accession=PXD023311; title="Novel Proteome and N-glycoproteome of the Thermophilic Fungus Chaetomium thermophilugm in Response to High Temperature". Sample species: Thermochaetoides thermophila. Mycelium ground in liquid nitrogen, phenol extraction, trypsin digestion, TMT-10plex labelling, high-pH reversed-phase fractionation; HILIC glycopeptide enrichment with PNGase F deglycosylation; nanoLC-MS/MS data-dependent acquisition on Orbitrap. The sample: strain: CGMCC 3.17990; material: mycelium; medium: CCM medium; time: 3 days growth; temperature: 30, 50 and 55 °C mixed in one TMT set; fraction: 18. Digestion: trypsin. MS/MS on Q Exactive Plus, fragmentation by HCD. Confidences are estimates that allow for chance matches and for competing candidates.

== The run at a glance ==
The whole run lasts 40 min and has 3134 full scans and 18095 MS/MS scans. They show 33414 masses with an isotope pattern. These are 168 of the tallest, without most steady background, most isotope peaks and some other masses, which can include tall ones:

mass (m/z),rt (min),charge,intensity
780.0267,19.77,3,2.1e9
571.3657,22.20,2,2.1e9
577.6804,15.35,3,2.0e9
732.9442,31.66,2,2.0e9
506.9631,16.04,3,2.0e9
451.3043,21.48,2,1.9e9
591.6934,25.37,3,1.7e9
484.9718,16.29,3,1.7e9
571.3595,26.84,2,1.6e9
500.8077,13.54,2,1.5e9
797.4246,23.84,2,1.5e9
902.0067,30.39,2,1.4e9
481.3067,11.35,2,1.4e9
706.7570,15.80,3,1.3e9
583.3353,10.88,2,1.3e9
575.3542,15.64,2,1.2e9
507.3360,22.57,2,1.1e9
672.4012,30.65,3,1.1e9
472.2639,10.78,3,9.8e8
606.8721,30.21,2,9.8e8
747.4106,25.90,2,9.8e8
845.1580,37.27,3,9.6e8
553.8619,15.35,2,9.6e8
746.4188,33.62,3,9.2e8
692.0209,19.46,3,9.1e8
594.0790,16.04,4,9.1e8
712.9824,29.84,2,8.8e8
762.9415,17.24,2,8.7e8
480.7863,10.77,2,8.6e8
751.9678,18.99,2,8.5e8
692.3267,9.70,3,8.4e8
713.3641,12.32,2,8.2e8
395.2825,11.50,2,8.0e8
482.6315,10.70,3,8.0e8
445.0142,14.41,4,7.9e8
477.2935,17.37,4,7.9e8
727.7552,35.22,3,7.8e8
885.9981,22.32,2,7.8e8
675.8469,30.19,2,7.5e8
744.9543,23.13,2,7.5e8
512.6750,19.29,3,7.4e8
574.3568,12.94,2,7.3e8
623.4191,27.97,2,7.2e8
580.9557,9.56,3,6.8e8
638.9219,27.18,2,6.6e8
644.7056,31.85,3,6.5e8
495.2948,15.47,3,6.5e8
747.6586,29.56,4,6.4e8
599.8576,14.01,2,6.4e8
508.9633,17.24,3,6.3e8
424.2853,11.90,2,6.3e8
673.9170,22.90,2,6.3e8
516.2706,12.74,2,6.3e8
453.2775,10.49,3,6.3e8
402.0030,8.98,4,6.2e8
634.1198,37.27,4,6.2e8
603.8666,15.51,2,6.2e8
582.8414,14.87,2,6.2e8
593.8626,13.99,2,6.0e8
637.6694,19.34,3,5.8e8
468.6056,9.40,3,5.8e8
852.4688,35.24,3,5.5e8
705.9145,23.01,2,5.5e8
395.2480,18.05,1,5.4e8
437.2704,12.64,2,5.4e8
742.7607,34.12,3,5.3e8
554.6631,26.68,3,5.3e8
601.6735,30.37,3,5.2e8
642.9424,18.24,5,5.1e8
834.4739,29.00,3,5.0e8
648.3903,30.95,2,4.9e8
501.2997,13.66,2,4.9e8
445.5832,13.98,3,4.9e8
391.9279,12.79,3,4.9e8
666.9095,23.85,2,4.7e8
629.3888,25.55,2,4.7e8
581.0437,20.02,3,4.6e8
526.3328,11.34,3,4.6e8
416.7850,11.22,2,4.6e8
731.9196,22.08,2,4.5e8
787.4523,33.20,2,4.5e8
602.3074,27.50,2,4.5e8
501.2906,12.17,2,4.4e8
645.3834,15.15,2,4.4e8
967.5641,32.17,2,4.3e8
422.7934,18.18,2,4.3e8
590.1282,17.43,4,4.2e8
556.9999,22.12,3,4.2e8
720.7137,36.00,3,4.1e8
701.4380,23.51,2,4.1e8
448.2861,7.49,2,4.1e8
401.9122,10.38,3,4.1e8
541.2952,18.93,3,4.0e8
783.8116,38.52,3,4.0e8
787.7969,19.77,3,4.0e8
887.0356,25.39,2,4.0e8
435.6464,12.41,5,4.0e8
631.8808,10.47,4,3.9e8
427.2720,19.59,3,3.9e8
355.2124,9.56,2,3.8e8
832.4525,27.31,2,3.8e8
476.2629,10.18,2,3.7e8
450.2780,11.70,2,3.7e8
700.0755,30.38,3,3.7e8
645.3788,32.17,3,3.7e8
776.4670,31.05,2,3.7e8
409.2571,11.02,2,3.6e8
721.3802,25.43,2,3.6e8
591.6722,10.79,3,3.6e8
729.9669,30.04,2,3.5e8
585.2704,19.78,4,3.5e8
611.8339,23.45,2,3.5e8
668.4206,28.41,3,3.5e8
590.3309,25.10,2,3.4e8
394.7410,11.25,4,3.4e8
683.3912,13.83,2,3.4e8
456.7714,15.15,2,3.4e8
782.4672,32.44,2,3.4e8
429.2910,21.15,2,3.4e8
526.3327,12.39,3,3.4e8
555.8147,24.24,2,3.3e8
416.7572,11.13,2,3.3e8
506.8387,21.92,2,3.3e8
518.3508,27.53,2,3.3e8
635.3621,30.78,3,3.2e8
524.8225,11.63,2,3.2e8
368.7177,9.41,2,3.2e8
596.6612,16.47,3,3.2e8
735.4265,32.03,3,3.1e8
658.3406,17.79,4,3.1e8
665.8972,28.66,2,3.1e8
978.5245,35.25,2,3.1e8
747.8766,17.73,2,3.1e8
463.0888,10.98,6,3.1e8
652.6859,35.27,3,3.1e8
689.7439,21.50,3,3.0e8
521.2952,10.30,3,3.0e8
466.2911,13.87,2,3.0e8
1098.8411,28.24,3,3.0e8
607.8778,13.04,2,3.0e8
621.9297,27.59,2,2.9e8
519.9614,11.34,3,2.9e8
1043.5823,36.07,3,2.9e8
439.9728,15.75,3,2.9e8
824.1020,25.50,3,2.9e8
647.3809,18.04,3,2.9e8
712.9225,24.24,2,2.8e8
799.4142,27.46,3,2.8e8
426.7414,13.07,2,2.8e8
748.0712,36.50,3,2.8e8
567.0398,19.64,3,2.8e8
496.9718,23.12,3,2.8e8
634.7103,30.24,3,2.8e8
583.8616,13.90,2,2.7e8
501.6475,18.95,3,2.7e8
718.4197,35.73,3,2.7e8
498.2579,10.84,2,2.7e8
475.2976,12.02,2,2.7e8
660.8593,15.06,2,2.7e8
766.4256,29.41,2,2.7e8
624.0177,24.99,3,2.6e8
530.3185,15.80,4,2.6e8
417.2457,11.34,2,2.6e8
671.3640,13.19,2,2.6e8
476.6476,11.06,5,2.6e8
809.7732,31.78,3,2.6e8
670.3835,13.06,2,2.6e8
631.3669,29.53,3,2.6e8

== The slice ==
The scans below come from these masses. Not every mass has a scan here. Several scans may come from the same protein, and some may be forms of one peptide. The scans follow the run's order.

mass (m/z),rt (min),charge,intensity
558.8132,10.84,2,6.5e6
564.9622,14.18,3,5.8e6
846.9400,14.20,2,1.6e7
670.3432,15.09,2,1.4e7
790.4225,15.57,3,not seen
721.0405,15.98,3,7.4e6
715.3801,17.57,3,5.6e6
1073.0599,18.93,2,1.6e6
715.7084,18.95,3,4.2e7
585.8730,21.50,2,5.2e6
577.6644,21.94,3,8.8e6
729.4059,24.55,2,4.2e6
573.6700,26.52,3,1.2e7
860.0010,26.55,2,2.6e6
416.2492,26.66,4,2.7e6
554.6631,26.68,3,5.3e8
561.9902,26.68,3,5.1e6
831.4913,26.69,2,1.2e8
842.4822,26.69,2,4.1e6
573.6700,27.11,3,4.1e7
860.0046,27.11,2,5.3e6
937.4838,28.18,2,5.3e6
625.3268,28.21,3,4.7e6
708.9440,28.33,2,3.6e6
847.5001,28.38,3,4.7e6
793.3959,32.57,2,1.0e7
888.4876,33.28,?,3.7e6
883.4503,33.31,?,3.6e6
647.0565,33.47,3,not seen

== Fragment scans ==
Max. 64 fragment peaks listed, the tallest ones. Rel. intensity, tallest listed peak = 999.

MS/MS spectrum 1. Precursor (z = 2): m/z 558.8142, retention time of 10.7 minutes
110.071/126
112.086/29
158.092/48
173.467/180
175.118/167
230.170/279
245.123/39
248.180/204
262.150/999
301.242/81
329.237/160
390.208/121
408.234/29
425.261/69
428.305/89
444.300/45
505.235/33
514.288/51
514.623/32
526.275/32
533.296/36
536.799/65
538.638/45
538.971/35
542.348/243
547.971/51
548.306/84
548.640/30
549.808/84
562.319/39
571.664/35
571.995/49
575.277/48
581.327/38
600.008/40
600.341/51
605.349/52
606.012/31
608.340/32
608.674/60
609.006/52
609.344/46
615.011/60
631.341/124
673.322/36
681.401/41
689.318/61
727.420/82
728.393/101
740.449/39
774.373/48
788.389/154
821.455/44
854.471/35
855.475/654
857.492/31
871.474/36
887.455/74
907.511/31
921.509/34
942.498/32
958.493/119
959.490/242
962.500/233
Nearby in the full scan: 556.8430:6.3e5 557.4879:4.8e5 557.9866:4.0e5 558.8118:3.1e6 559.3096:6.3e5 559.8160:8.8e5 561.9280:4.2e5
What each peak is: y1 (175.118) | y2 (262.150) | y5 (575.277) | y6 (689.318) | y7 (788.389) | b1 (329.237) | b2 (428.305) | b3 (542.348) | b5 (740.449) | b6 (855.475) | b7 (942.498) | y1-NH3 (158.092) | y2-NH3 (245.123) | a1 (301.242) | parent-H2O(2+) (549.808) | immonium R-NH3 (112.086) | tag ion (230.170)
Putative peptide: (tmt)-VVNPTDSR, probability 0.99
Protein: Golgi apparatus membrane protein TVP23 (CTHT_0009830, G0S0F4, Chaetomium thermophilum)

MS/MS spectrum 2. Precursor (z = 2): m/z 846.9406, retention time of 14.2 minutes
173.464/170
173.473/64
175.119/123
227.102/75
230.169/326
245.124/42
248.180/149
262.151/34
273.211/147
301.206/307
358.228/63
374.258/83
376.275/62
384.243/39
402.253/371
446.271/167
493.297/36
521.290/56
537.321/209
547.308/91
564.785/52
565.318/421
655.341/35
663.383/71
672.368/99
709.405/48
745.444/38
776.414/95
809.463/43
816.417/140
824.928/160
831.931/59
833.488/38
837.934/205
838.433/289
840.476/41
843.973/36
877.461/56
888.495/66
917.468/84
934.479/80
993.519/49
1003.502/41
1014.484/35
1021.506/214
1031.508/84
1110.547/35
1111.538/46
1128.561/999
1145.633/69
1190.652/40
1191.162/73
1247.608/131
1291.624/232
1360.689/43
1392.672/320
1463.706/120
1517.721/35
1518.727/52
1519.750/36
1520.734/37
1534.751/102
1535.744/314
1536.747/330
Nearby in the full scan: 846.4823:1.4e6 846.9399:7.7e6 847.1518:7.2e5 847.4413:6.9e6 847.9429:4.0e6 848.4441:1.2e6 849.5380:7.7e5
What each peak is: y1 (175.119) | y2 (262.151) | y4 (446.271) | y6 (672.368) | y8 (816.417) | y9 (917.468) | y10 (1031.508) | y11 (1128.561) | y11(2+) (564.785) | y12 (1291.624) | y13 (1392.672) | b1 (301.206) | b2 (402.253) | b3 (565.318) | b5 (776.414) | b6 (877.461) | b7 (934.479) | b8 (1021.506) | b10 (1247.608) | b11 (1360.689) | y2-NH3 (245.124) | y6-NH3 (655.341) | y10-NH3 (1014.484) | y11-H2O (1110.547) | y11-NH3 (1111.538) | b2-H2O (384.243) | b3-H2O (547.308) | b8-H2O (1003.502) | a1 (273.211) | a2 (374.258) | a3 (537.321) | a8 (993.519) | parent-H2O(2+) (837.934) | parent-NH3(2+) (838.433) | internal-PE (227.102) | tag ion (230.169)
Putative peptide: (tmt)-ATYPNTGSPELASR, probability 0.99
Protein: Putative ferrous iron binding protein (CTHT_0012380, G0S153, Chaetomium thermophilum)

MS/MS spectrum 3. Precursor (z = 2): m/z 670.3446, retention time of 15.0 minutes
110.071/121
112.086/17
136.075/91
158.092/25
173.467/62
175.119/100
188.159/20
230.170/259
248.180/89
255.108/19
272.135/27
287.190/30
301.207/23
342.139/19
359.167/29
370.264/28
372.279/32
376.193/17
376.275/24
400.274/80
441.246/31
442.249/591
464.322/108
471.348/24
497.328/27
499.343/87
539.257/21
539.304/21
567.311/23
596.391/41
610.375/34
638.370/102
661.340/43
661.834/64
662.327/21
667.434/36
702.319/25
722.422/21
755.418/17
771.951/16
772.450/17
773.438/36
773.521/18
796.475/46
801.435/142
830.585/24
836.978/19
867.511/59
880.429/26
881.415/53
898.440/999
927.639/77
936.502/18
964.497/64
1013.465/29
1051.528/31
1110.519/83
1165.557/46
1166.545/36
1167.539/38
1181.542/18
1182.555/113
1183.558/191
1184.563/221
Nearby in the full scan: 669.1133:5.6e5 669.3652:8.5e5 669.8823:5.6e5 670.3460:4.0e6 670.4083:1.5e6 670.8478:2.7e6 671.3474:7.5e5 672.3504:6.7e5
What each peak is: y1 (175.119) | y3 (376.193) | y4 (539.257) | y5 (702.319) | y7 (898.440) | y8 (1013.465) | b2 (442.249) | b3 (539.304) | b4 (638.370) | b5 (801.435) | b6 (964.497) | b7 (1051.528) | y1-NH3 (158.092) | y2-NH3 (272.135) | y3-NH3 (359.167) | y7-H2O (880.429) | y7-NH3 (881.415) | a4 (610.375) | a5 (773.438) | a6 (936.502) | parent-H2O(2+) (661.340) | parent-NH3(2+) (661.834) | immonium R-NH3 (112.086) | immonium Y (136.075) | tag ion (230.170)
Putative peptide: (tmt)-PDPVYYSNR, probability 0.99
Protein: Mitochondrial import receptor subunit-like protein (CTHT_0062880, G0SE88, Chaetomium thermophilum)

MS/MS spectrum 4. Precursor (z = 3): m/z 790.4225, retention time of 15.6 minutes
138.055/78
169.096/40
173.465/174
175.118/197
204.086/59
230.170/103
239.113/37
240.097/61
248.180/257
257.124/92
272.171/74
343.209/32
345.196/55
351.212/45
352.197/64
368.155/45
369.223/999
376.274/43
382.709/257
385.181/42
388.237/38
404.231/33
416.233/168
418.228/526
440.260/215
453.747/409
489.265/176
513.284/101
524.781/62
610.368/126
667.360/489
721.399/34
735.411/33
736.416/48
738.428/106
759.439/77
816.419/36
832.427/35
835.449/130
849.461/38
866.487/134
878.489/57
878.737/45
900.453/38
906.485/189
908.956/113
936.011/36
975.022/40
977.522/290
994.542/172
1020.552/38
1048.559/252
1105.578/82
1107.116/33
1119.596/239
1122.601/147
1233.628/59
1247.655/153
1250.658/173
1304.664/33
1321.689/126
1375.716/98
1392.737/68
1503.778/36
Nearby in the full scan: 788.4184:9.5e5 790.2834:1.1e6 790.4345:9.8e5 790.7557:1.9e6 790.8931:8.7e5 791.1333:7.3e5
What each peak is: y1 (175.118) | y2 (272.171) | y3 (369.223) | y4 (440.260) | y6 (610.368) | y7 (738.428) | y8 (866.487) | y9 (994.542) | y10 (1122.601) | y11 (1250.658) | y12 (1321.689) | y13 (1392.737) | b1 (345.196) | b2 (416.233) | b3 (513.284) | b5 (667.360) | b7 (835.449) | b8 (906.485) | b9 (977.522) | b10 (1048.559) | b11 (1119.596) | b12 (1247.655) | b13 (1375.716) | b14 (1503.778) | y3-H2O (351.212) | y3-NH3 (352.197) | y7-NH3 (721.399) | y8-NH3 (849.461) | y9-NH3(2+) (489.265) | y10-NH3 (1105.578) | y11-NH3 (1233.628) | y12-NH3 (1304.664) | a2 (388.237) | a8 (878.489) | internal-AP (169.096) | internal-QQ (257.124) | internal-QQQ (385.181) | tag ion (230.170)
Putative peptide: (tmt)-DAPPGPAAAAAQQQQQGLAPPR, probability 0.99
Protein: Calcium/calmodulin dependent protein kinase-like protein (CTHT_0016150, G0S266, Chaetomium thermophilum)

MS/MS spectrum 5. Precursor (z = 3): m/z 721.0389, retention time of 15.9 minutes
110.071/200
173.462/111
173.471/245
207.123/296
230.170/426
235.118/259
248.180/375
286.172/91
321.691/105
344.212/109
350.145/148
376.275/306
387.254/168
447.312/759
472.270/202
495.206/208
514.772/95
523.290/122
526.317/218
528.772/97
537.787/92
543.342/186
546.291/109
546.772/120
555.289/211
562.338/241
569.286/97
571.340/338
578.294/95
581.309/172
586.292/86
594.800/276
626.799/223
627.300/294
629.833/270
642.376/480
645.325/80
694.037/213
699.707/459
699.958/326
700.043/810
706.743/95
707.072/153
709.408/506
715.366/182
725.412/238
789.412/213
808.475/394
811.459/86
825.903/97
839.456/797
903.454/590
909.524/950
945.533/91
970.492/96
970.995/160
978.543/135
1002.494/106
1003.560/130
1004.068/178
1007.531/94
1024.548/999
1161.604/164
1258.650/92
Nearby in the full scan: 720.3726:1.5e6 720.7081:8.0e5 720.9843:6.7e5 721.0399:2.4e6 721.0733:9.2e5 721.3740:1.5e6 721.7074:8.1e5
What each peak is: y1 (376.275) | y2 (447.312) | y3 (562.338) | y4 (709.408) | y5 (808.475) | y6 (909.524) | y7 (1024.548) | y8 (1161.604) | y8(2+) (581.309) | y9 (1258.650) | y9(2+) (629.833) | b1 (344.212) | b2 (472.270) | b3 (571.340) | b4 (642.376) | b5 (789.412) | b6 (903.454) | b8(2+) (569.286) | b9(2+) (626.799) | y7-NH3 (1007.531) | b5-CH4SO (725.412) | b6-CH4SO (839.456) | a3 (543.342) | parent-CH4SO(3+) (699.707) | parent-NH3(3+) (715.366) | internal-PH-CO (207.123) | internal-PH (235.118) | internal-PHN(deam) (350.145) | immonium H (110.071) | tag ion (230.170) | b9(2+) M+1 (627.300) | parent-CH4SO(3+) M+1 (700.043)
Putative peptide: (tmt)-NQVAM(ox)NPHN(deam)TVFDAK(tmt), probability 0.99
Protein: Heat shock protein 70-like protein (CTHT_0007430, G0RYP6, Chaetomium thermophilum)

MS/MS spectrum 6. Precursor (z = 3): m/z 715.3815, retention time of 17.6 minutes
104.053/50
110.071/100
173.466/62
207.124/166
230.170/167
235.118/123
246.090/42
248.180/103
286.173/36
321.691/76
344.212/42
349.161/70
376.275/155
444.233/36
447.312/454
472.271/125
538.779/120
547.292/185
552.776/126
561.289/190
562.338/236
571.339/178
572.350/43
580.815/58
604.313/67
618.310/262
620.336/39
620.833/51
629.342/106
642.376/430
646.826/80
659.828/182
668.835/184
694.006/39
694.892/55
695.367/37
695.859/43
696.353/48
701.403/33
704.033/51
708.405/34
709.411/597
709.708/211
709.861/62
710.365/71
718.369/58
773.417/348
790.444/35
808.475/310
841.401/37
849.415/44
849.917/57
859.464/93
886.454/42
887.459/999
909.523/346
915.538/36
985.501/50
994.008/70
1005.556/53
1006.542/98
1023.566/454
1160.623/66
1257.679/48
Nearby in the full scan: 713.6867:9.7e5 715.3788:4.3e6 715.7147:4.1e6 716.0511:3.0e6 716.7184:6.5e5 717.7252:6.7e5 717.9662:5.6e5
Relative to scan 5, this peptide measures about 16.97 Da lighter. Recurring here: that scan's b3, b4, y1, y2, y3, y4, y5 and y6. Shifted by that mass, divided by the ion's charge: scan 5's b9(2+) to 618.310.
What each peak is: y1 (376.275) | y2 (447.312) | y3 (562.338) | y4 (709.411) | y5 (808.475) | y6 (909.523) | y7 (1023.566) | y8 (1160.623) | y8(2+) (580.815) | y9 (1257.679) | y9(2+) (629.342) | b1 (344.212) | b2 (472.271) | b3 (571.339) | b4 (642.376) | b5 (773.417) | b6 (887.459) | b8(2+) (561.289) | b9(2+) (618.310) | b10(2+) (668.835) | b11(2+) (718.369) | b13(2+) (849.415) | y7-H2O (1005.556) | y7-NH3 (1006.542) | y9-H2O(2+) (620.336) | y9-NH3(2+) (620.833) | b8-NH3(2+) (552.776) | b10-H2O(2+) (659.828) | b11-NH3(2+) (709.861) | a6 (859.464) | parent-NH3(3+) (709.708) | internal-PH-CO (207.124) | internal-PH (235.118) | internal-MN (246.090) | internal-NPH (349.161) | immonium M (104.053) | immonium H (110.071) | tag ion (230.170) | b11-NH3(2+) M+1 (710.365) | b13(2+) M+1 (849.917)
Putative peptide: (tmt)-NQVAMNPHNTVFDAK(tmt), probability 0.99
Protein: Heat shock protein 70-like protein (CTHT_0007430, G0RYP6, Chaetomium thermophilum)

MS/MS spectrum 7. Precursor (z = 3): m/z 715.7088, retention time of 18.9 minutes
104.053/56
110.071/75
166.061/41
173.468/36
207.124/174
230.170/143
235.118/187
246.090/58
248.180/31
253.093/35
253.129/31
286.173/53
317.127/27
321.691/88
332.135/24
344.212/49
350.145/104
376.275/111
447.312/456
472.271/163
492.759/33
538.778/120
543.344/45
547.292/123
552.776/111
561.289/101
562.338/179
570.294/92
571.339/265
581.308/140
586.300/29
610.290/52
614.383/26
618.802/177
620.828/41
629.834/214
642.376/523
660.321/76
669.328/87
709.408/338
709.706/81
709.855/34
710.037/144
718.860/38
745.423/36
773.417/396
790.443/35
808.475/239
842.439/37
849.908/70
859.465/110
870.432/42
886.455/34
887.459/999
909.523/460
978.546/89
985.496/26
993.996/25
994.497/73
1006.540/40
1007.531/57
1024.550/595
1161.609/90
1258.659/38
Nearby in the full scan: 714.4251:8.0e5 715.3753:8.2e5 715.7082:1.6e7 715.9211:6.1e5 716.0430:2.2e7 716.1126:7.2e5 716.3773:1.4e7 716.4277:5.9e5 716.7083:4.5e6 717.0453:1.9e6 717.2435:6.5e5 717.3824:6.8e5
Compared with scan 6, the neutral mass is about 0.98 Da heavier. Shared peaks include that scan's b6, b8(2+), y1, y2, y3, y4, y5 and y6. Moved by the same mass, divided by the ion's charge: that scan's b9(2+) to 618.802, b10(2+) to 669.328, b11(2+) to 718.860, b13(2+) to 849.908, y7 to 1024.550.
What each peak is: y1 (376.275) | y2 (447.312) | y3 (562.338) | y4 (709.408) | y5 (808.475) | y6 (909.523) | y7 (1024.550) | y8 (1161.609) | y8(2+) (581.308) | y9 (1258.659) | y9(2+) (629.834) | b1 (344.212) | b2 (472.271) | b3 (571.339) | b4 (642.376) | b5 (773.417) | b6 (887.459) | b8(2+) (561.289) | b9(2+) (618.802) | b10(2+) (669.328) | b11(2+) (718.860) | b13(2+) (849.908) | y7-H2O (1006.540) | y7-NH3 (1007.531) | y9-H2O(2+) (620.828) | b6-NH3 (870.432) | b8-NH3(2+) (552.776) | b9-NH3(2+) (610.290) | b10-H2O(2+) (660.321) | b11-H2O(2+) (709.855) | a3 (543.344) | a4 (614.383) | a5 (745.423) | a6 (859.465) | parent-H2O(3+) (709.706) | parent-NH3(3+) (710.037) | internal-PH-CO (207.124) | internal-PH (235.118) | internal-MN (246.090) | internal-HN(deam) (253.093) | internal-AMN (317.127) | internal-PHN(deam) (350.145) | immonium M (104.053) | immonium H (110.071) | tag ion (230.170)
Putative peptide: (tmt)-NQVAMNPHN(deam)TVFDAK(tmt), probability 0.99
Protein: Heat shock protein 70-like protein (CTHT_0007430, G0RYP6, Chaetomium thermophilum)

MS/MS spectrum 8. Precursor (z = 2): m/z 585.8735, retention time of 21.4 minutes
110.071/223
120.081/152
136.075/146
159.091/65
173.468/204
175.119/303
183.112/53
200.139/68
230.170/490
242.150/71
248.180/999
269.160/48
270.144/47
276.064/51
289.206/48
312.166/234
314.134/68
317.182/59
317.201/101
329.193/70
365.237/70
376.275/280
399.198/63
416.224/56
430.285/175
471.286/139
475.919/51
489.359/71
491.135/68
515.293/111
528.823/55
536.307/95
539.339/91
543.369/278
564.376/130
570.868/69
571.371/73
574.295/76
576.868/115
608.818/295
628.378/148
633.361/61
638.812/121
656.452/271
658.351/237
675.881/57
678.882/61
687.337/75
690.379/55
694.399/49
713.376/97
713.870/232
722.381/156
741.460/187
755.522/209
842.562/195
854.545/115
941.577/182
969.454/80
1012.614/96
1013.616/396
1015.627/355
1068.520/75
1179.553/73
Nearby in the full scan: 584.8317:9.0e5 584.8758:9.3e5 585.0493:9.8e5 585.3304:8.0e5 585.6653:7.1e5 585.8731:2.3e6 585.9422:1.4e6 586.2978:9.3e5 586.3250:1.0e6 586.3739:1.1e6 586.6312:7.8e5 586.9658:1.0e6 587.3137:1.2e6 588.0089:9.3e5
What each peak is: y1 (175.119) | y3 (329.193) | y4 (416.224) | y5 (515.293) | y6 (628.378) | y7 (741.460) | y8 (854.545) | b1 (317.201) | b2 (430.285) | b3 (543.369) | b4 (656.452) | b5 (755.522) | y3-NH3 (312.166) | y4-NH3 (399.198) | a1 (289.206) | parent-H2O(2+) (576.868) | tag ion (230.170)
Putative peptide: (tmt)-SLIIVSPGR, probability 0.99
Protein: PH domain-containing protein (CTHT_0011800, G0S0Z6, Chaetomium thermophilum)

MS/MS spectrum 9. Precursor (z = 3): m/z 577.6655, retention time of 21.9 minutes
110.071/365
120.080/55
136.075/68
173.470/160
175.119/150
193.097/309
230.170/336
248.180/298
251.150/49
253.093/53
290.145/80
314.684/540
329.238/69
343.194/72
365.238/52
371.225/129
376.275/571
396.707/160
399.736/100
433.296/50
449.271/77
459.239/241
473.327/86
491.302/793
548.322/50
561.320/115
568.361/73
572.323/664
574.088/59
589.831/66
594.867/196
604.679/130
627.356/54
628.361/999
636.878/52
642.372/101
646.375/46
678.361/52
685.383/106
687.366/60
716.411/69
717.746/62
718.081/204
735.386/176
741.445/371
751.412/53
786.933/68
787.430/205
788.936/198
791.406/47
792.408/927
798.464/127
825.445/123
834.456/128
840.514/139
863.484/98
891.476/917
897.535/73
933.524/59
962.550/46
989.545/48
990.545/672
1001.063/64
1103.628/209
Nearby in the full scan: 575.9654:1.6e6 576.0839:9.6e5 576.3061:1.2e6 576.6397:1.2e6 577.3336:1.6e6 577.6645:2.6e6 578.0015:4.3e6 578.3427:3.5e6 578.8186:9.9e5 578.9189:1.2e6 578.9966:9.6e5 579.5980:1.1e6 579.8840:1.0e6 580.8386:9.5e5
What each peak is: no assignments
Putative peptide: not identified

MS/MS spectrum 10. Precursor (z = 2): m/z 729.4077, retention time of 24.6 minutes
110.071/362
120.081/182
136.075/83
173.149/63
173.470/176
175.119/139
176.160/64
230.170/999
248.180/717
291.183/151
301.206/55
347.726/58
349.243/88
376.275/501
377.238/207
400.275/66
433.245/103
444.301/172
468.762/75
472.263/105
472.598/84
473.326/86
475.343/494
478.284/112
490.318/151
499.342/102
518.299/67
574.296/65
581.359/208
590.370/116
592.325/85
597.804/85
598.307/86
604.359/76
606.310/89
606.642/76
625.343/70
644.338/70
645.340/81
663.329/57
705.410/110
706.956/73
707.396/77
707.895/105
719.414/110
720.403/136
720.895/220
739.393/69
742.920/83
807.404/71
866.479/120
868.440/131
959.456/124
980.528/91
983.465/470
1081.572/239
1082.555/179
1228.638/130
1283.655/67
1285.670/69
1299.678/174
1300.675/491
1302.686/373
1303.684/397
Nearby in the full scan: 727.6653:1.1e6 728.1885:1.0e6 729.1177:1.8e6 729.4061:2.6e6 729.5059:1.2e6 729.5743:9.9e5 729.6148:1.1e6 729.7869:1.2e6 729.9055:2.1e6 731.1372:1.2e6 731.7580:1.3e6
What each peak is: y1 (376.275) | y2 (475.343) | y3 (590.370) | y4 (719.414) | y5 (866.479) | y6 (980.528) | y7 (1081.572) | b1 (377.238) | b2 (478.284) | b3 (592.325) | b4 (739.393) | b5 (868.440) | b6 (983.465) | a1 (349.243) | parent-H2O(2+) (720.403) | parent-NH3(2+) (720.895) | immonium F (120.081) | tag ion (230.170)
Putative peptide: (tmt)-FTNFEDVK(tmt), probability 0.99
Protein: dynamin GTPase (CTHT_0059440, G0SER5, Chaetomium thermophilum)

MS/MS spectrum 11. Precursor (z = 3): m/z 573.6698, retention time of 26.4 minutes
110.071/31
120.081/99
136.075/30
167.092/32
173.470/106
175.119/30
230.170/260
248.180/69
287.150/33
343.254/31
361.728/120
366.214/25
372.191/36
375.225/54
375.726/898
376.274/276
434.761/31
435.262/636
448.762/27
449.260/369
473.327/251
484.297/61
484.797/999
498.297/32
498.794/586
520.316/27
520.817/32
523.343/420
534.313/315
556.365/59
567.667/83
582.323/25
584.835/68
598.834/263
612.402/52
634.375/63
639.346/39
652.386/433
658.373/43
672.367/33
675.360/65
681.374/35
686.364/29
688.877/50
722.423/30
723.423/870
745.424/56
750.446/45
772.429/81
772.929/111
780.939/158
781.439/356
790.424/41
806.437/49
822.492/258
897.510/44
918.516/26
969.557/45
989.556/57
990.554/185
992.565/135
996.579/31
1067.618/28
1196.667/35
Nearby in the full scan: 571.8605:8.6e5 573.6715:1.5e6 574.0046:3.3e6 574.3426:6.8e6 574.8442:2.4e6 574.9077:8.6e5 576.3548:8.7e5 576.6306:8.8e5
What each peak is: y1 (376.274) | y2 (523.343) | y3 (652.386) | y4 (723.423) | y5 (822.492) | y6 (969.557) | y7(2+) (582.323) | y8(2+) (639.346) | y9(2+) (688.877) | b1 (343.254) | b3 (556.365) | b4 (750.446) | b4(2+) (375.726) | b5 (897.510) | b5(2+) (449.260) | b6 (996.579) | b6(2+) (498.794) | b7 (1067.618) | b7(2+) (534.313) | b8 (1196.667) | b8(2+) (598.834) | b9(2+) (672.367) | y3-H2O (634.375) | parent-H2O(3+) (567.667) | immonium H (110.071) | immonium F (120.081) | tag ion (230.170)
Putative peptide: (tmt)-LVNH(cam)FVAEFK(tmt), probability 0.90
Protein: Heat shock protein 70-like protein (CTHT_0007430, G0RYP6, Chaetomium thermophilum)

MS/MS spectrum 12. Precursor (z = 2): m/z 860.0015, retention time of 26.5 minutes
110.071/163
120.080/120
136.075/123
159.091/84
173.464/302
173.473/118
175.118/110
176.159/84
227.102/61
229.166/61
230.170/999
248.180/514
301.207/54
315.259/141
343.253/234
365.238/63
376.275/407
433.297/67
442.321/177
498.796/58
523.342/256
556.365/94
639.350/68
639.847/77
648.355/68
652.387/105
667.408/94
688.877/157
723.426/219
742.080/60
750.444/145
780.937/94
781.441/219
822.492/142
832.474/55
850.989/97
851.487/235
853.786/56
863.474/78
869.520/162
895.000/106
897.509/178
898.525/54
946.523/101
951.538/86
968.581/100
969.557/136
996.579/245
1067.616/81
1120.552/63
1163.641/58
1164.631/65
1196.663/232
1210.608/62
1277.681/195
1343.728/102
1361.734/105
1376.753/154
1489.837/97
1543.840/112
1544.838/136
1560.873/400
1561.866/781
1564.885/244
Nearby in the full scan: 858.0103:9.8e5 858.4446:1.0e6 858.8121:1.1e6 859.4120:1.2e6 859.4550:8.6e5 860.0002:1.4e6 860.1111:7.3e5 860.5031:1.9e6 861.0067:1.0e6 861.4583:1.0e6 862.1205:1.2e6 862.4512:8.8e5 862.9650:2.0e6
Same neutral mass as scan 11, at another charge and at about the same time. Shared peaks include scan 11's y1, y2, y3, y4, y5, y6, y8(2+) and y9(2+).
What each peak is: y1 (376.275) | y2 (523.342) | y3 (652.387) | y4 (723.426) | y5 (822.492) | y6 (969.557) | y7 (1163.641) | y8 (1277.681) | y8(2+) (639.350) | y9 (1376.753) | y9(2+) (688.877) | b1 (343.253) | b2 (442.321) | b3 (556.365) | b4 (750.444) | b5 (897.509) | b6 (996.579) | b6(2+) (498.796) | b7 (1067.616) | b8 (1196.663) | b9 (1343.728) | y6-H2O (951.538) | a1 (315.259) | a5 (869.520) | a6 (968.581) | parent-H2O(2+) (850.989) | parent-NH3(2+) (851.487) | immonium H (110.071) | immonium F (120.080) | tag ion (230.170) | y8(2+) M+1 (639.847)
Putative peptide: (tmt)-LVNH(cam)FVAEFK(tmt), probability 0.90
Protein: Heat shock protein 70-like protein (CTHT_0007430, G0RYP6, Chaetomium thermophilum)

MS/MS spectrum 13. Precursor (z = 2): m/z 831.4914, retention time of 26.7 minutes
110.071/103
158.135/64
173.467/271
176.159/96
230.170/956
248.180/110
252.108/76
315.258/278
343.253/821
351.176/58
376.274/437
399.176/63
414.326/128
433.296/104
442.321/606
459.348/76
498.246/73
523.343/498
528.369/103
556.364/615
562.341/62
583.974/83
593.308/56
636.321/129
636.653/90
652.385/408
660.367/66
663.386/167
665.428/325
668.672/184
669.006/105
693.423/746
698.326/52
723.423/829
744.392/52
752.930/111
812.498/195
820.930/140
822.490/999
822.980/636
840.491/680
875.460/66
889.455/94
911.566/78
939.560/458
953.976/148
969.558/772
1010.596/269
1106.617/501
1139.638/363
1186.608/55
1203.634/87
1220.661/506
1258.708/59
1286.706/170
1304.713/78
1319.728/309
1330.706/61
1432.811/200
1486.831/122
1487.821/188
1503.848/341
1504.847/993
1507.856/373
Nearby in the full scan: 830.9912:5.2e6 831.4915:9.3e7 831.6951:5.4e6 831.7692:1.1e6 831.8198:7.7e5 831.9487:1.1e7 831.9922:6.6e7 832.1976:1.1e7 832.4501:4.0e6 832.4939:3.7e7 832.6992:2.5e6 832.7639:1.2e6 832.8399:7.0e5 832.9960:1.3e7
Compared with scan 11, this peptide measures about 57.02 Da lighter. Recurring here: that scan's b1, b3, y1, y2, y3, y4, y5 and y6. Moved by the same mass: that scan's b4 to 693.423, b5 to 840.491, b6 to 939.560, b7 to 1010.596, b8 to 1139.638.
What each peak is: y1 (376.274) | y2 (523.343) | y3 (652.385) | y4 (723.423) | y5 (822.490) | y6 (969.558) | y7 (1106.617) | y8 (1220.661) | y9 (1319.728) | y9(2+) (660.367) | b1 (343.253) | b2 (442.321) | b3 (556.364) | b4 (693.423) | b5 (840.491) | b6 (939.560) | b7 (1010.596) | b8 (1139.638) | b9 (1286.706) | y8-NH3 (1203.634) | a1 (315.258) | a2 (414.326) | a3 (528.369) | a4 (665.428) | a5 (812.498) | a6 (911.566) | a9 (1258.708) | parent-NH3(2+) (822.980) | internal-NH (252.108) | internal-VNH (351.176) | internal-NHF (399.176) | internal-VNHF (498.246) | immonium H (110.071) | tag ion (230.170)
Putative peptide: (tmt)-LVNHFVAEFK(tmt), probability 0.99
Protein: Heat shock protein 70-like protein (CTHT_0007430, G0RYP6, Chaetomium thermophilum)

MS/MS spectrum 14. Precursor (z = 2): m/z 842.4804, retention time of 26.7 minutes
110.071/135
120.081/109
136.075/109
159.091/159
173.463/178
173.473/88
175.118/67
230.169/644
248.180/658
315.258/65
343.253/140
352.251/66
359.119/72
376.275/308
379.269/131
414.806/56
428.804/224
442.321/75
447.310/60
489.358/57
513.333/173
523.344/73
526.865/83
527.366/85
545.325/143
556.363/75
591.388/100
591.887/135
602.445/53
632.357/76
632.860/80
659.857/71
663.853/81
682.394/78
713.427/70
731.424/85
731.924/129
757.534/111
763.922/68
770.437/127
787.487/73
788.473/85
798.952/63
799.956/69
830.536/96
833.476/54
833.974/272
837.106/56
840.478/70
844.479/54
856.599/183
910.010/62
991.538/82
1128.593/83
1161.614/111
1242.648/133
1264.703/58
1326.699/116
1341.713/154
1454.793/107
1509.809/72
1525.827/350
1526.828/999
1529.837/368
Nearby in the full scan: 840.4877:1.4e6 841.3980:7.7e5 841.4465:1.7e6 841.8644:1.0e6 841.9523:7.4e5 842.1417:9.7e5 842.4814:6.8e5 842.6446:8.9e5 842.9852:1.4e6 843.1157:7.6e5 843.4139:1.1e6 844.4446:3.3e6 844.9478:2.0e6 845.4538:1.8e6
Against scan 13, this peptide measures about 21.98 Da heavier. The peaks in common include that scan's b1, b2, b3, b5, y1 and y2. Moved by the same mass: scan 13's b8 to 1161.614, y5 to 844.479, y6 to 991.538, y7 to 1128.593, y8 to 1242.648.
What each peak is: y1 (376.275) | y2 (523.344) | y5 (844.479) | y6 (991.538) | y7 (1128.593) | y8 (1242.648) | y9 (1341.713) | b1 (343.253) | b2 (442.321) | b3 (556.363) | b5 (840.478) | b8 (1161.614) | a1 (315.258) | parent-H2O(2+) (833.476) | parent-NH3(2+) (833.974) | immonium H (110.071) | immonium F (120.081) | tag ion (230.169)
Putative peptide: (tmt)-LVNHFVAEFK(tmt) plus a sodium ion in place of a proton (+21.982 Da), site not determined, probability 0.90
Protein: Heat shock protein 70-like protein (CTHT_0007430, G0RYP6, Chaetomium thermophilum)

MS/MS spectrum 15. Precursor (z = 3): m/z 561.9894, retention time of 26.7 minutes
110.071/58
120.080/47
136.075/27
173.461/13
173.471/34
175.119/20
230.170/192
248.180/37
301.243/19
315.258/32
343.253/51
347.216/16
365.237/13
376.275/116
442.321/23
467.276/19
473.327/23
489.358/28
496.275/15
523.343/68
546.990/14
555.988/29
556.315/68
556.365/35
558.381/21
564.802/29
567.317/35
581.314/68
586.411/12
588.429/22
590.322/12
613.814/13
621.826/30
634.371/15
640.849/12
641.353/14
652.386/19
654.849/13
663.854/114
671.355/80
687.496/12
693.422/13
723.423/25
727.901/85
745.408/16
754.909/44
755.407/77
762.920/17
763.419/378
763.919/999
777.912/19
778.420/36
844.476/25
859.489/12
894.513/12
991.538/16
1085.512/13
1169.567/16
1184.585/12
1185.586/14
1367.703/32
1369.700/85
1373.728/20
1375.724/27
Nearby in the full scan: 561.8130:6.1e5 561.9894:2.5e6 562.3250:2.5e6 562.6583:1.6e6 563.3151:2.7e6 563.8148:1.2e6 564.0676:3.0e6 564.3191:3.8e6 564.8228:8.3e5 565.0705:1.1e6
Same neutral mass as scan 14, at another charge and at about the same time. Recurring here: that scan's b1, b2, b3, y1, y2, y5 and y6.
What each peak is: y1 (376.275) | y2 (523.343) | y4 (745.408) | y5 (844.476) | y6 (991.538) | y6(2+) (496.275) | y7(2+) (564.802) | y8(2+) (621.826) | y9(2+) (671.355) | b1 (343.253) | b2 (442.321) | b3 (556.365) | b4 (693.422) | b4(2+) (347.216) | b8(2+) (581.314) | b9(2+) (654.849) | a1 (315.258) | parent-H2O(3+) (555.988) | parent-NH3(3+) (556.315) | immonium H (110.071) | immonium F (120.080) | tag ion (230.170)
Putative peptide: (tmt)-LVNHFVAEFK(tmt) + a sodium ion in place of a proton (+21.982 Da) (site open), probability 0.90
Protein: Heat shock protein 70-like protein (CTHT_0007430, G0RYP6, Chaetomium thermophilum)

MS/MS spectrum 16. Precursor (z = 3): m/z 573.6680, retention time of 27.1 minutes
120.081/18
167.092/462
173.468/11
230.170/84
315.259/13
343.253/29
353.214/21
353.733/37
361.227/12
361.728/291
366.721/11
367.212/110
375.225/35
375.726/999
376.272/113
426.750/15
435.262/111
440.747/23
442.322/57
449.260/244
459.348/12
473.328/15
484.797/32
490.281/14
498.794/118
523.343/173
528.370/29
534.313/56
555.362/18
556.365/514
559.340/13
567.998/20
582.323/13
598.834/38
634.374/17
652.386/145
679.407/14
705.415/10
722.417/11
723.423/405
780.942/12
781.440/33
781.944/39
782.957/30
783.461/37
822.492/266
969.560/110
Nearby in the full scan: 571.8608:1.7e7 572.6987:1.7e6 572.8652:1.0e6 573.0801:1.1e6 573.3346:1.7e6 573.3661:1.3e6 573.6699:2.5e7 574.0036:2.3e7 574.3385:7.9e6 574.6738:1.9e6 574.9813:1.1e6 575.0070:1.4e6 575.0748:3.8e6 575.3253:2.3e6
Same precursor as scan 11. The peaks in common include that scan's b8(2+), y1, y2, y3, y4, y5, y6 and y7(2+).
What each peak is: y1 (376.272) | y2 (523.343) | y3 (652.386) | y4 (723.423) | y5 (822.492) | y6 (969.560) | y7(2+) (582.323) | b1 (343.253) | b2 (442.322) | b3 (556.365) | b4(2+) (375.726) | b5(2+) (449.260) | b6(2+) (498.794) | b7(2+) (534.313) | b8(2+) (598.834) | y3-H2O (634.374) | y4-H2O (705.415) | b4-H2O(2+) (366.721) | b4-NH3(2+) (367.212) | b5-NH3(2+) (440.747) | b6-NH3(2+) (490.281) | a1 (315.259) | a3 (528.370) | parent-NH3(3+) (567.998) | immonium F (120.081) | tag ion (230.170)
Putative peptide: (tmt)-LVNH(cam)FVAEFK(tmt), probability 0.90
Protein: Heat shock protein 70-like protein (CTHT_0007430, G0RYP6, Chaetomium thermophilum)

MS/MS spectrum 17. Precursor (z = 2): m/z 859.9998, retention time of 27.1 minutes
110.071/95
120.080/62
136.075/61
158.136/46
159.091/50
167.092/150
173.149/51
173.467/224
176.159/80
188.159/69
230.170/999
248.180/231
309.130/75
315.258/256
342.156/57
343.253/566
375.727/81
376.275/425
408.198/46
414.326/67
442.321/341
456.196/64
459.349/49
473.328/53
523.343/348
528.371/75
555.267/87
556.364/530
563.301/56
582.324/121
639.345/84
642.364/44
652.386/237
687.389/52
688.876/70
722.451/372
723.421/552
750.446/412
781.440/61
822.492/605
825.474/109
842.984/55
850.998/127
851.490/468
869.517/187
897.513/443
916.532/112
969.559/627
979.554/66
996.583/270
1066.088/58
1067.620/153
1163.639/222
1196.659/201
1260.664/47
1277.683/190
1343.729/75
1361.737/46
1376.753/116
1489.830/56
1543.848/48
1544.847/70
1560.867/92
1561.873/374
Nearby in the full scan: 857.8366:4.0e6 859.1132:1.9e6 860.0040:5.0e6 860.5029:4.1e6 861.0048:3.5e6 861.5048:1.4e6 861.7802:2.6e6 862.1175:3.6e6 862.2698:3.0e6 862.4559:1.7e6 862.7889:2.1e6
The same neutral mass as scan 11, at another charge. Recurring here: scan 11's y2, y3, y4, y5, y6, y7(2+), y8(2+) and y9(2+).
What each peak is: y1 (376.275) | y2 (523.343) | y3 (652.386) | y4 (723.421) | y5 (822.492) | y6 (969.559) | y7 (1163.639) | y7(2+) (582.324) | y8 (1277.683) | y8(2+) (639.345) | y9 (1376.753) | y9(2+) (688.876) | b1 (343.253) | b2 (442.321) | b3 (556.364) | b4 (750.446) | b5 (897.513) | b6 (996.583) | b7 (1067.620) | b8 (1196.659) | b9 (1343.729) | y8-NH3 (1260.664) | b6-NH3 (979.554) | a1 (315.258) | a2 (414.326) | a3 (528.371) | a4 (722.451) | a5 (869.517) | parent-H2O(2+) (850.998) | parent-NH3(2+) (851.490) | internal-NH(cam) (309.130) | internal-H(cam)F (342.156) | internal-VNH(cam) (408.198) | internal-NH(cam)F (456.196) | internal-VNH(cam)F (555.267) | immonium H (110.071) | immonium F (120.080) | tag ion (230.170)
Putative peptide: (tmt)-LVNH(cam)FVAEFK(tmt), probability 0.90
Protein: Heat shock protein 70-like protein (CTHT_0007430, G0RYP6, Chaetomium thermophilum)

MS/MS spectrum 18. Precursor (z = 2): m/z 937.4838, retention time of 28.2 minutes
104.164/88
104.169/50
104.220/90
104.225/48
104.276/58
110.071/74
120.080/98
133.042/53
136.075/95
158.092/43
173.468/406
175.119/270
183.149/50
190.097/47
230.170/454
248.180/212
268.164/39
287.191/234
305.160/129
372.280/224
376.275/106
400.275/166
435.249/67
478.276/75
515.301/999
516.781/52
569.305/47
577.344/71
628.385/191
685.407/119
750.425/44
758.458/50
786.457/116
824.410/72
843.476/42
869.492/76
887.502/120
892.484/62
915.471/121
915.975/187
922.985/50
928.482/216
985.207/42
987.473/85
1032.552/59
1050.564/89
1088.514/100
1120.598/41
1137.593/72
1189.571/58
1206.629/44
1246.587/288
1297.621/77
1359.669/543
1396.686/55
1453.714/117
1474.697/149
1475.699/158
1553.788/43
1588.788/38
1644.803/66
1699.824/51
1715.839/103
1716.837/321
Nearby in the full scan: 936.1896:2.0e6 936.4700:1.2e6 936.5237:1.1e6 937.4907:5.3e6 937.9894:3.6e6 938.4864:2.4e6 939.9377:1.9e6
What each peak is: y1 (175.119) | y4 (478.276) | y5 (577.344) | y7 (824.410) | y8 (987.473) | y9 (1088.514) | y10 (1189.571) | y11 (1246.587) | y12 (1359.669) | y13 (1474.697) | b1 (287.191) | b2 (400.275) | b3 (515.301) | b4 (628.385) | b5 (685.407) | b6 (786.457) | b7 (887.502) | b8 (1050.564) | b9 (1137.593) | b10 (1297.621) | b11 (1396.686) | b12 (1453.714) | y1-NH3 (158.092) | y2-NH3 (305.160) | b7-H2O (869.492) | b8-H2O (1032.552) | a2 (372.280) | a6 (758.458) | parent-H2O(2+) (928.482) | immonium F (120.080) | immonium C(cam) (133.042) | immonium Y (136.075) | tag ion (230.170) | y13 M+1 (1475.699)
Putative peptide: (tmt)-GIDLGTTYSC(cam)VGVFR, probability 0.99
Protein: Heat shock protein 70-like protein (CTHT_0007430, G0RYP6, Chaetomium thermophilum)

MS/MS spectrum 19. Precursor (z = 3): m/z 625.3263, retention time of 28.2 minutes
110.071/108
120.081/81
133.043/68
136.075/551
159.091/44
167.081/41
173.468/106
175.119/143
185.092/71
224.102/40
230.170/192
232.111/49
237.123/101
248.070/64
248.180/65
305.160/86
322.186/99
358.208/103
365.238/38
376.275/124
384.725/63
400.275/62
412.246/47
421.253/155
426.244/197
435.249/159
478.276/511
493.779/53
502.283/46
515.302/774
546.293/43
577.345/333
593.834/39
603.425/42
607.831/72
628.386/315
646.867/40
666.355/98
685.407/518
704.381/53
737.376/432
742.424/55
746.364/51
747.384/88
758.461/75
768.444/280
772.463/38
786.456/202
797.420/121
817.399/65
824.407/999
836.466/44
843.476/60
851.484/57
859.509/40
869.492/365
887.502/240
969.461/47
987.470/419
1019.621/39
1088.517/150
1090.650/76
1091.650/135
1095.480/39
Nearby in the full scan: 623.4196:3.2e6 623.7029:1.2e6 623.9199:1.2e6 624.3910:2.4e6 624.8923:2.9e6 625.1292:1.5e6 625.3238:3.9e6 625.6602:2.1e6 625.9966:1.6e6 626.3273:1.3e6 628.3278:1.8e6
The same neutral mass as scan 18, in a different charge state and at about the same time. Recurring here: scan 18's b6, b7, y1, y4, y5, y7, y8 and y9.
What each peak is: y1 (175.119) | y2 (322.186) | y3 (421.253) | y4 (478.276) | y5 (577.345) | y6 (737.376) | y7 (824.407) | y8 (987.470) | y9 (1088.517) | b2 (400.275) | b3 (515.302) | b4 (628.386) | b5 (685.407) | b6 (786.456) | b7 (887.502) | y2-NH3 (305.160) | y8-H2O (969.461) | b6-H2O (768.444) | b7-H2O (869.492) | a6 (758.461) | a7 (859.509) | internal-SC(cam) (248.070) | immonium F (120.081) | immonium C(cam) (133.043) | immonium Y (136.075) | tag ion (230.170)
Putative peptide: (tmt)-GIDLGTTYSC(cam)VGVFR, probability 0.99
Protein: Heat shock protein 70-like protein (CTHT_0007430, G0RYP6, Chaetomium thermophilum)

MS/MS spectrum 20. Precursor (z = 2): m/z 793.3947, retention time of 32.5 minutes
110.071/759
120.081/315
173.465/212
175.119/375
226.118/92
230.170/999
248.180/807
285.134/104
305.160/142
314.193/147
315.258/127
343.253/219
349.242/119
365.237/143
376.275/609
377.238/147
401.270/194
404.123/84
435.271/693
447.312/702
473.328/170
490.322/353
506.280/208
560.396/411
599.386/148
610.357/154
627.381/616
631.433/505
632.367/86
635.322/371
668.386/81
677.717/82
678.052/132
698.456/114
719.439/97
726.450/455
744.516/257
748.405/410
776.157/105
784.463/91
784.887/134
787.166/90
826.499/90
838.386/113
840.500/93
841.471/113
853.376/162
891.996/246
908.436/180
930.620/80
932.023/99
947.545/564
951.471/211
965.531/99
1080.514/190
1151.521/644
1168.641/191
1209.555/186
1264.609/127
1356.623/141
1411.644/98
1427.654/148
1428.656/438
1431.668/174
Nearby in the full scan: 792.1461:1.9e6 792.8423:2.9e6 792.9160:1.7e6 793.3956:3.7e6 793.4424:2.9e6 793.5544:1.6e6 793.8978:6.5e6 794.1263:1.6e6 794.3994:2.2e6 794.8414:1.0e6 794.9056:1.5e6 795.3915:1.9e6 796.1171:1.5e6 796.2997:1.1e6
What each peak is: y1 (175.119) | y3 (435.271) | y6 (838.386) | y7 (951.471) | y8 (1080.514) | y9 (1209.555) | b1 (377.238) | b2 (506.280) | b3 (635.322) | b4 (748.405) | b5 (908.436) | b7 (1151.521) | b8 (1264.609) | y2-NH3 (305.160) | a1 (349.242) | parent-NH3(2+) (784.887) | internal-C(cam)QD (404.123) | immonium F (120.081) | tag ion (230.170)
Putative peptide: (tmt)-FEELC(cam)QDLFR, probability 0.99
Protein: Heat shock protein 70-like protein (CTHT_0007430, G0RYP6, Chaetomium thermophilum)

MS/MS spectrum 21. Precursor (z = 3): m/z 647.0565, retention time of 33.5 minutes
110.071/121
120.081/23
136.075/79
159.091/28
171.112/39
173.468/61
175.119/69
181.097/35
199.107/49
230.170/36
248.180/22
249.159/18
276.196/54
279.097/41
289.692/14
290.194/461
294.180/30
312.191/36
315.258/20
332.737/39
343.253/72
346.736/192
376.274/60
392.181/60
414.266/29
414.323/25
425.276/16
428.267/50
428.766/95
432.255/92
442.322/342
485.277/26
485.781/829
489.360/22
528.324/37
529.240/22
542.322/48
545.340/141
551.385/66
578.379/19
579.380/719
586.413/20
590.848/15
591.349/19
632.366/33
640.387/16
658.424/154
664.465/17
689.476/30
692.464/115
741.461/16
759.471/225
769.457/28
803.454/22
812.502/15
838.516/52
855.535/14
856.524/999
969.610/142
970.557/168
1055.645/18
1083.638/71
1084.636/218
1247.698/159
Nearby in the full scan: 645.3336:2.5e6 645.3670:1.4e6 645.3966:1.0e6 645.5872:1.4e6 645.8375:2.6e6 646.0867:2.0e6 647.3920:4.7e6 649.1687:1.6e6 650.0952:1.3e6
What each peak is: y1 (175.119) | y4 (432.255) | y5 (545.340) | y6 (658.424) | y7 (759.471) | y8 (856.524) | y8(2+) (428.766) | y9 (969.610) | y10 (1084.636) | y11 (1247.698) | b1 (343.253) | b2 (442.322) | b3 (579.380) | b3(2+) (290.194) | b4 (692.464) | b4(2+) (346.736) | b5 (855.535) | b5(2+) (428.267) | b6 (970.557) | b6(2+) (485.781) | b7 (1083.638) | b7(2+) (542.322) | b8(2+) (590.848) | y7-H2O (741.461) | y8-H2O (838.516) | b9-H2O(2+) (632.366) | a1 (315.258) | a2 (414.323) | a3 (551.385) | a4 (664.465) | a7 (1055.645) | internal-AV (171.112) | internal-PT-H2O (181.097) | internal-PT (199.107) | internal-YD (279.097) | internal-LPT-H2O (294.180) | internal-LPT (312.191) | internal-IYD (392.181) | internal-LPTL (425.276) | internal-HIYD (529.240) | immonium H (110.071) | immonium Y (136.075) | tag ion (230.170) | b8(2+) M+1 (591.349)
Putative peptide: (tmt)-LVHIYDLPTLLSAVR, probability 0.99
Protein: Uncharacterized protein (CTHT_0034550, G0S6D7, Chaetomium thermophilum)

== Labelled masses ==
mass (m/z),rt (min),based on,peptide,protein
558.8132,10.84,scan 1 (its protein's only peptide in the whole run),(tmt)-VVNPTDSR,Golgi apparatus membrane protein TVP23 (G0S0F4) (rests on one peptide)
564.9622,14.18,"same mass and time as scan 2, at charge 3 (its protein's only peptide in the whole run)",(tmt)-ATYPNTGSPELASR,Putative ferrous iron binding protein (G0S153) (rests on one peptide)
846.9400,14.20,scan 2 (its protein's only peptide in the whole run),(tmt)-ATYPNTGSPELASR,Putative ferrous iron binding protein (G0S153) (rests on one peptide)
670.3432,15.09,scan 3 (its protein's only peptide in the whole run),(tmt)-PDPVYYSNR,Mitochondrial import receptor subunit-like protein (G0SE88) (rests on one peptide)
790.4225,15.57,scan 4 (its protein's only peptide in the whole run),(tmt)-DAPPGPAAAAAQQQQQGLAPPR,Calcium/calmodulin dependent protein kinase-like protein (G0S266) (rests on one peptide)
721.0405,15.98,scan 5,(tmt)-NQVAM(ox)NPHN(deam)TVFDAK(tmt),Heat shock protein 70-like protein (G0RYP6)
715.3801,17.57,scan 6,(tmt)-NQVAMNPHNTVFDAK(tmt),Heat shock protein 70-like protein (G0RYP6)
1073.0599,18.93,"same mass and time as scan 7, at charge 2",(tmt)-NQVAMNPHN(deam)TVFDAK(tmt),Heat shock protein 70-like protein (G0RYP6)
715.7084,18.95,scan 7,(tmt)-NQVAMNPHN(deam)TVFDAK(tmt),Heat shock protein 70-like protein (G0RYP6)
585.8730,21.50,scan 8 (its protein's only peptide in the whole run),(tmt)-SLIIVSPGR,PH domain-containing protein (G0S0Z6) (rests on one peptide)
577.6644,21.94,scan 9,unknown,-
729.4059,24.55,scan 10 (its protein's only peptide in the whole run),(tmt)-FTNFEDVK(tmt),dynamin GTPase (G0SER5) (rests on one peptide)
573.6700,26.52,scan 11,(tmt)-LVNH(cam)FVAEFK(tmt),Heat shock protein 70-like protein (G0RYP6)
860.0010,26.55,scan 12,(tmt)-LVNH(cam)FVAEFK(tmt),Heat shock protein 70-like protein (G0RYP6)
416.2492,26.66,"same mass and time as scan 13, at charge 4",(tmt)-LVNHFVAEFK(tmt),Heat shock protein 70-like protein (G0RYP6)
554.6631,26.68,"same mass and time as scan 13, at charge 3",(tmt)-LVNHFVAEFK(tmt),Heat shock protein 70-like protein (G0RYP6)
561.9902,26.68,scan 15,"(tmt)-LVNHFVAEFK(tmt) plus a sodium ion in place of a proton (+21.982 Da), site not determined",Heat shock protein 70-like protein (G0RYP6)
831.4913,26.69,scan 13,(tmt)-LVNHFVAEFK(tmt),Heat shock protein 70-like protein (G0RYP6)
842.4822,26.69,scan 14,"(tmt)-LVNHFVAEFK(tmt) and a sodium ion in place of a proton (+21.982 Da), position not fixed by the fragments",Heat shock protein 70-like protein (G0RYP6)
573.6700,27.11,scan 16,(tmt)-LVNH(cam)FVAEFK(tmt),Heat shock protein 70-like protein (G0RYP6)
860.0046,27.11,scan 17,(tmt)-LVNH(cam)FVAEFK(tmt),Heat shock protein 70-like protein (G0RYP6)
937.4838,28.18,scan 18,(tmt)-GIDLGTTYSC(cam)VGVFR,Heat shock protein 70-like protein (G0RYP6)
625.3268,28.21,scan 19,(tmt)-GIDLGTTYSC(cam)VGVFR,Heat shock protein 70-like protein (G0RYP6)
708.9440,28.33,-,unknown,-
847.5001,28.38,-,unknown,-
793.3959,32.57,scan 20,(tmt)-FEELC(cam)QDLFR,Heat shock protein 70-like protein (G0RYP6)
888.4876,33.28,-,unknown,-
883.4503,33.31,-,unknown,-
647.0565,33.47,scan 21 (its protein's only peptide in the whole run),(tmt)-LVHIYDLPTLLSAVR,Uncharacterized protein (G0S6D7) (rests on one peptide)

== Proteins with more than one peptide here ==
- Scans 5, 6, 7, 11, 12, 13, 14, 15, 16, 17, 18, 19 and 20: 4 peptides of Heat shock protein 70-like protein (CTHT_0007430, G0RYP6, Chaetomium thermophilum). These scans cover residues 6-20, 55-69, 235-244 and 300-309 of its 649 residues.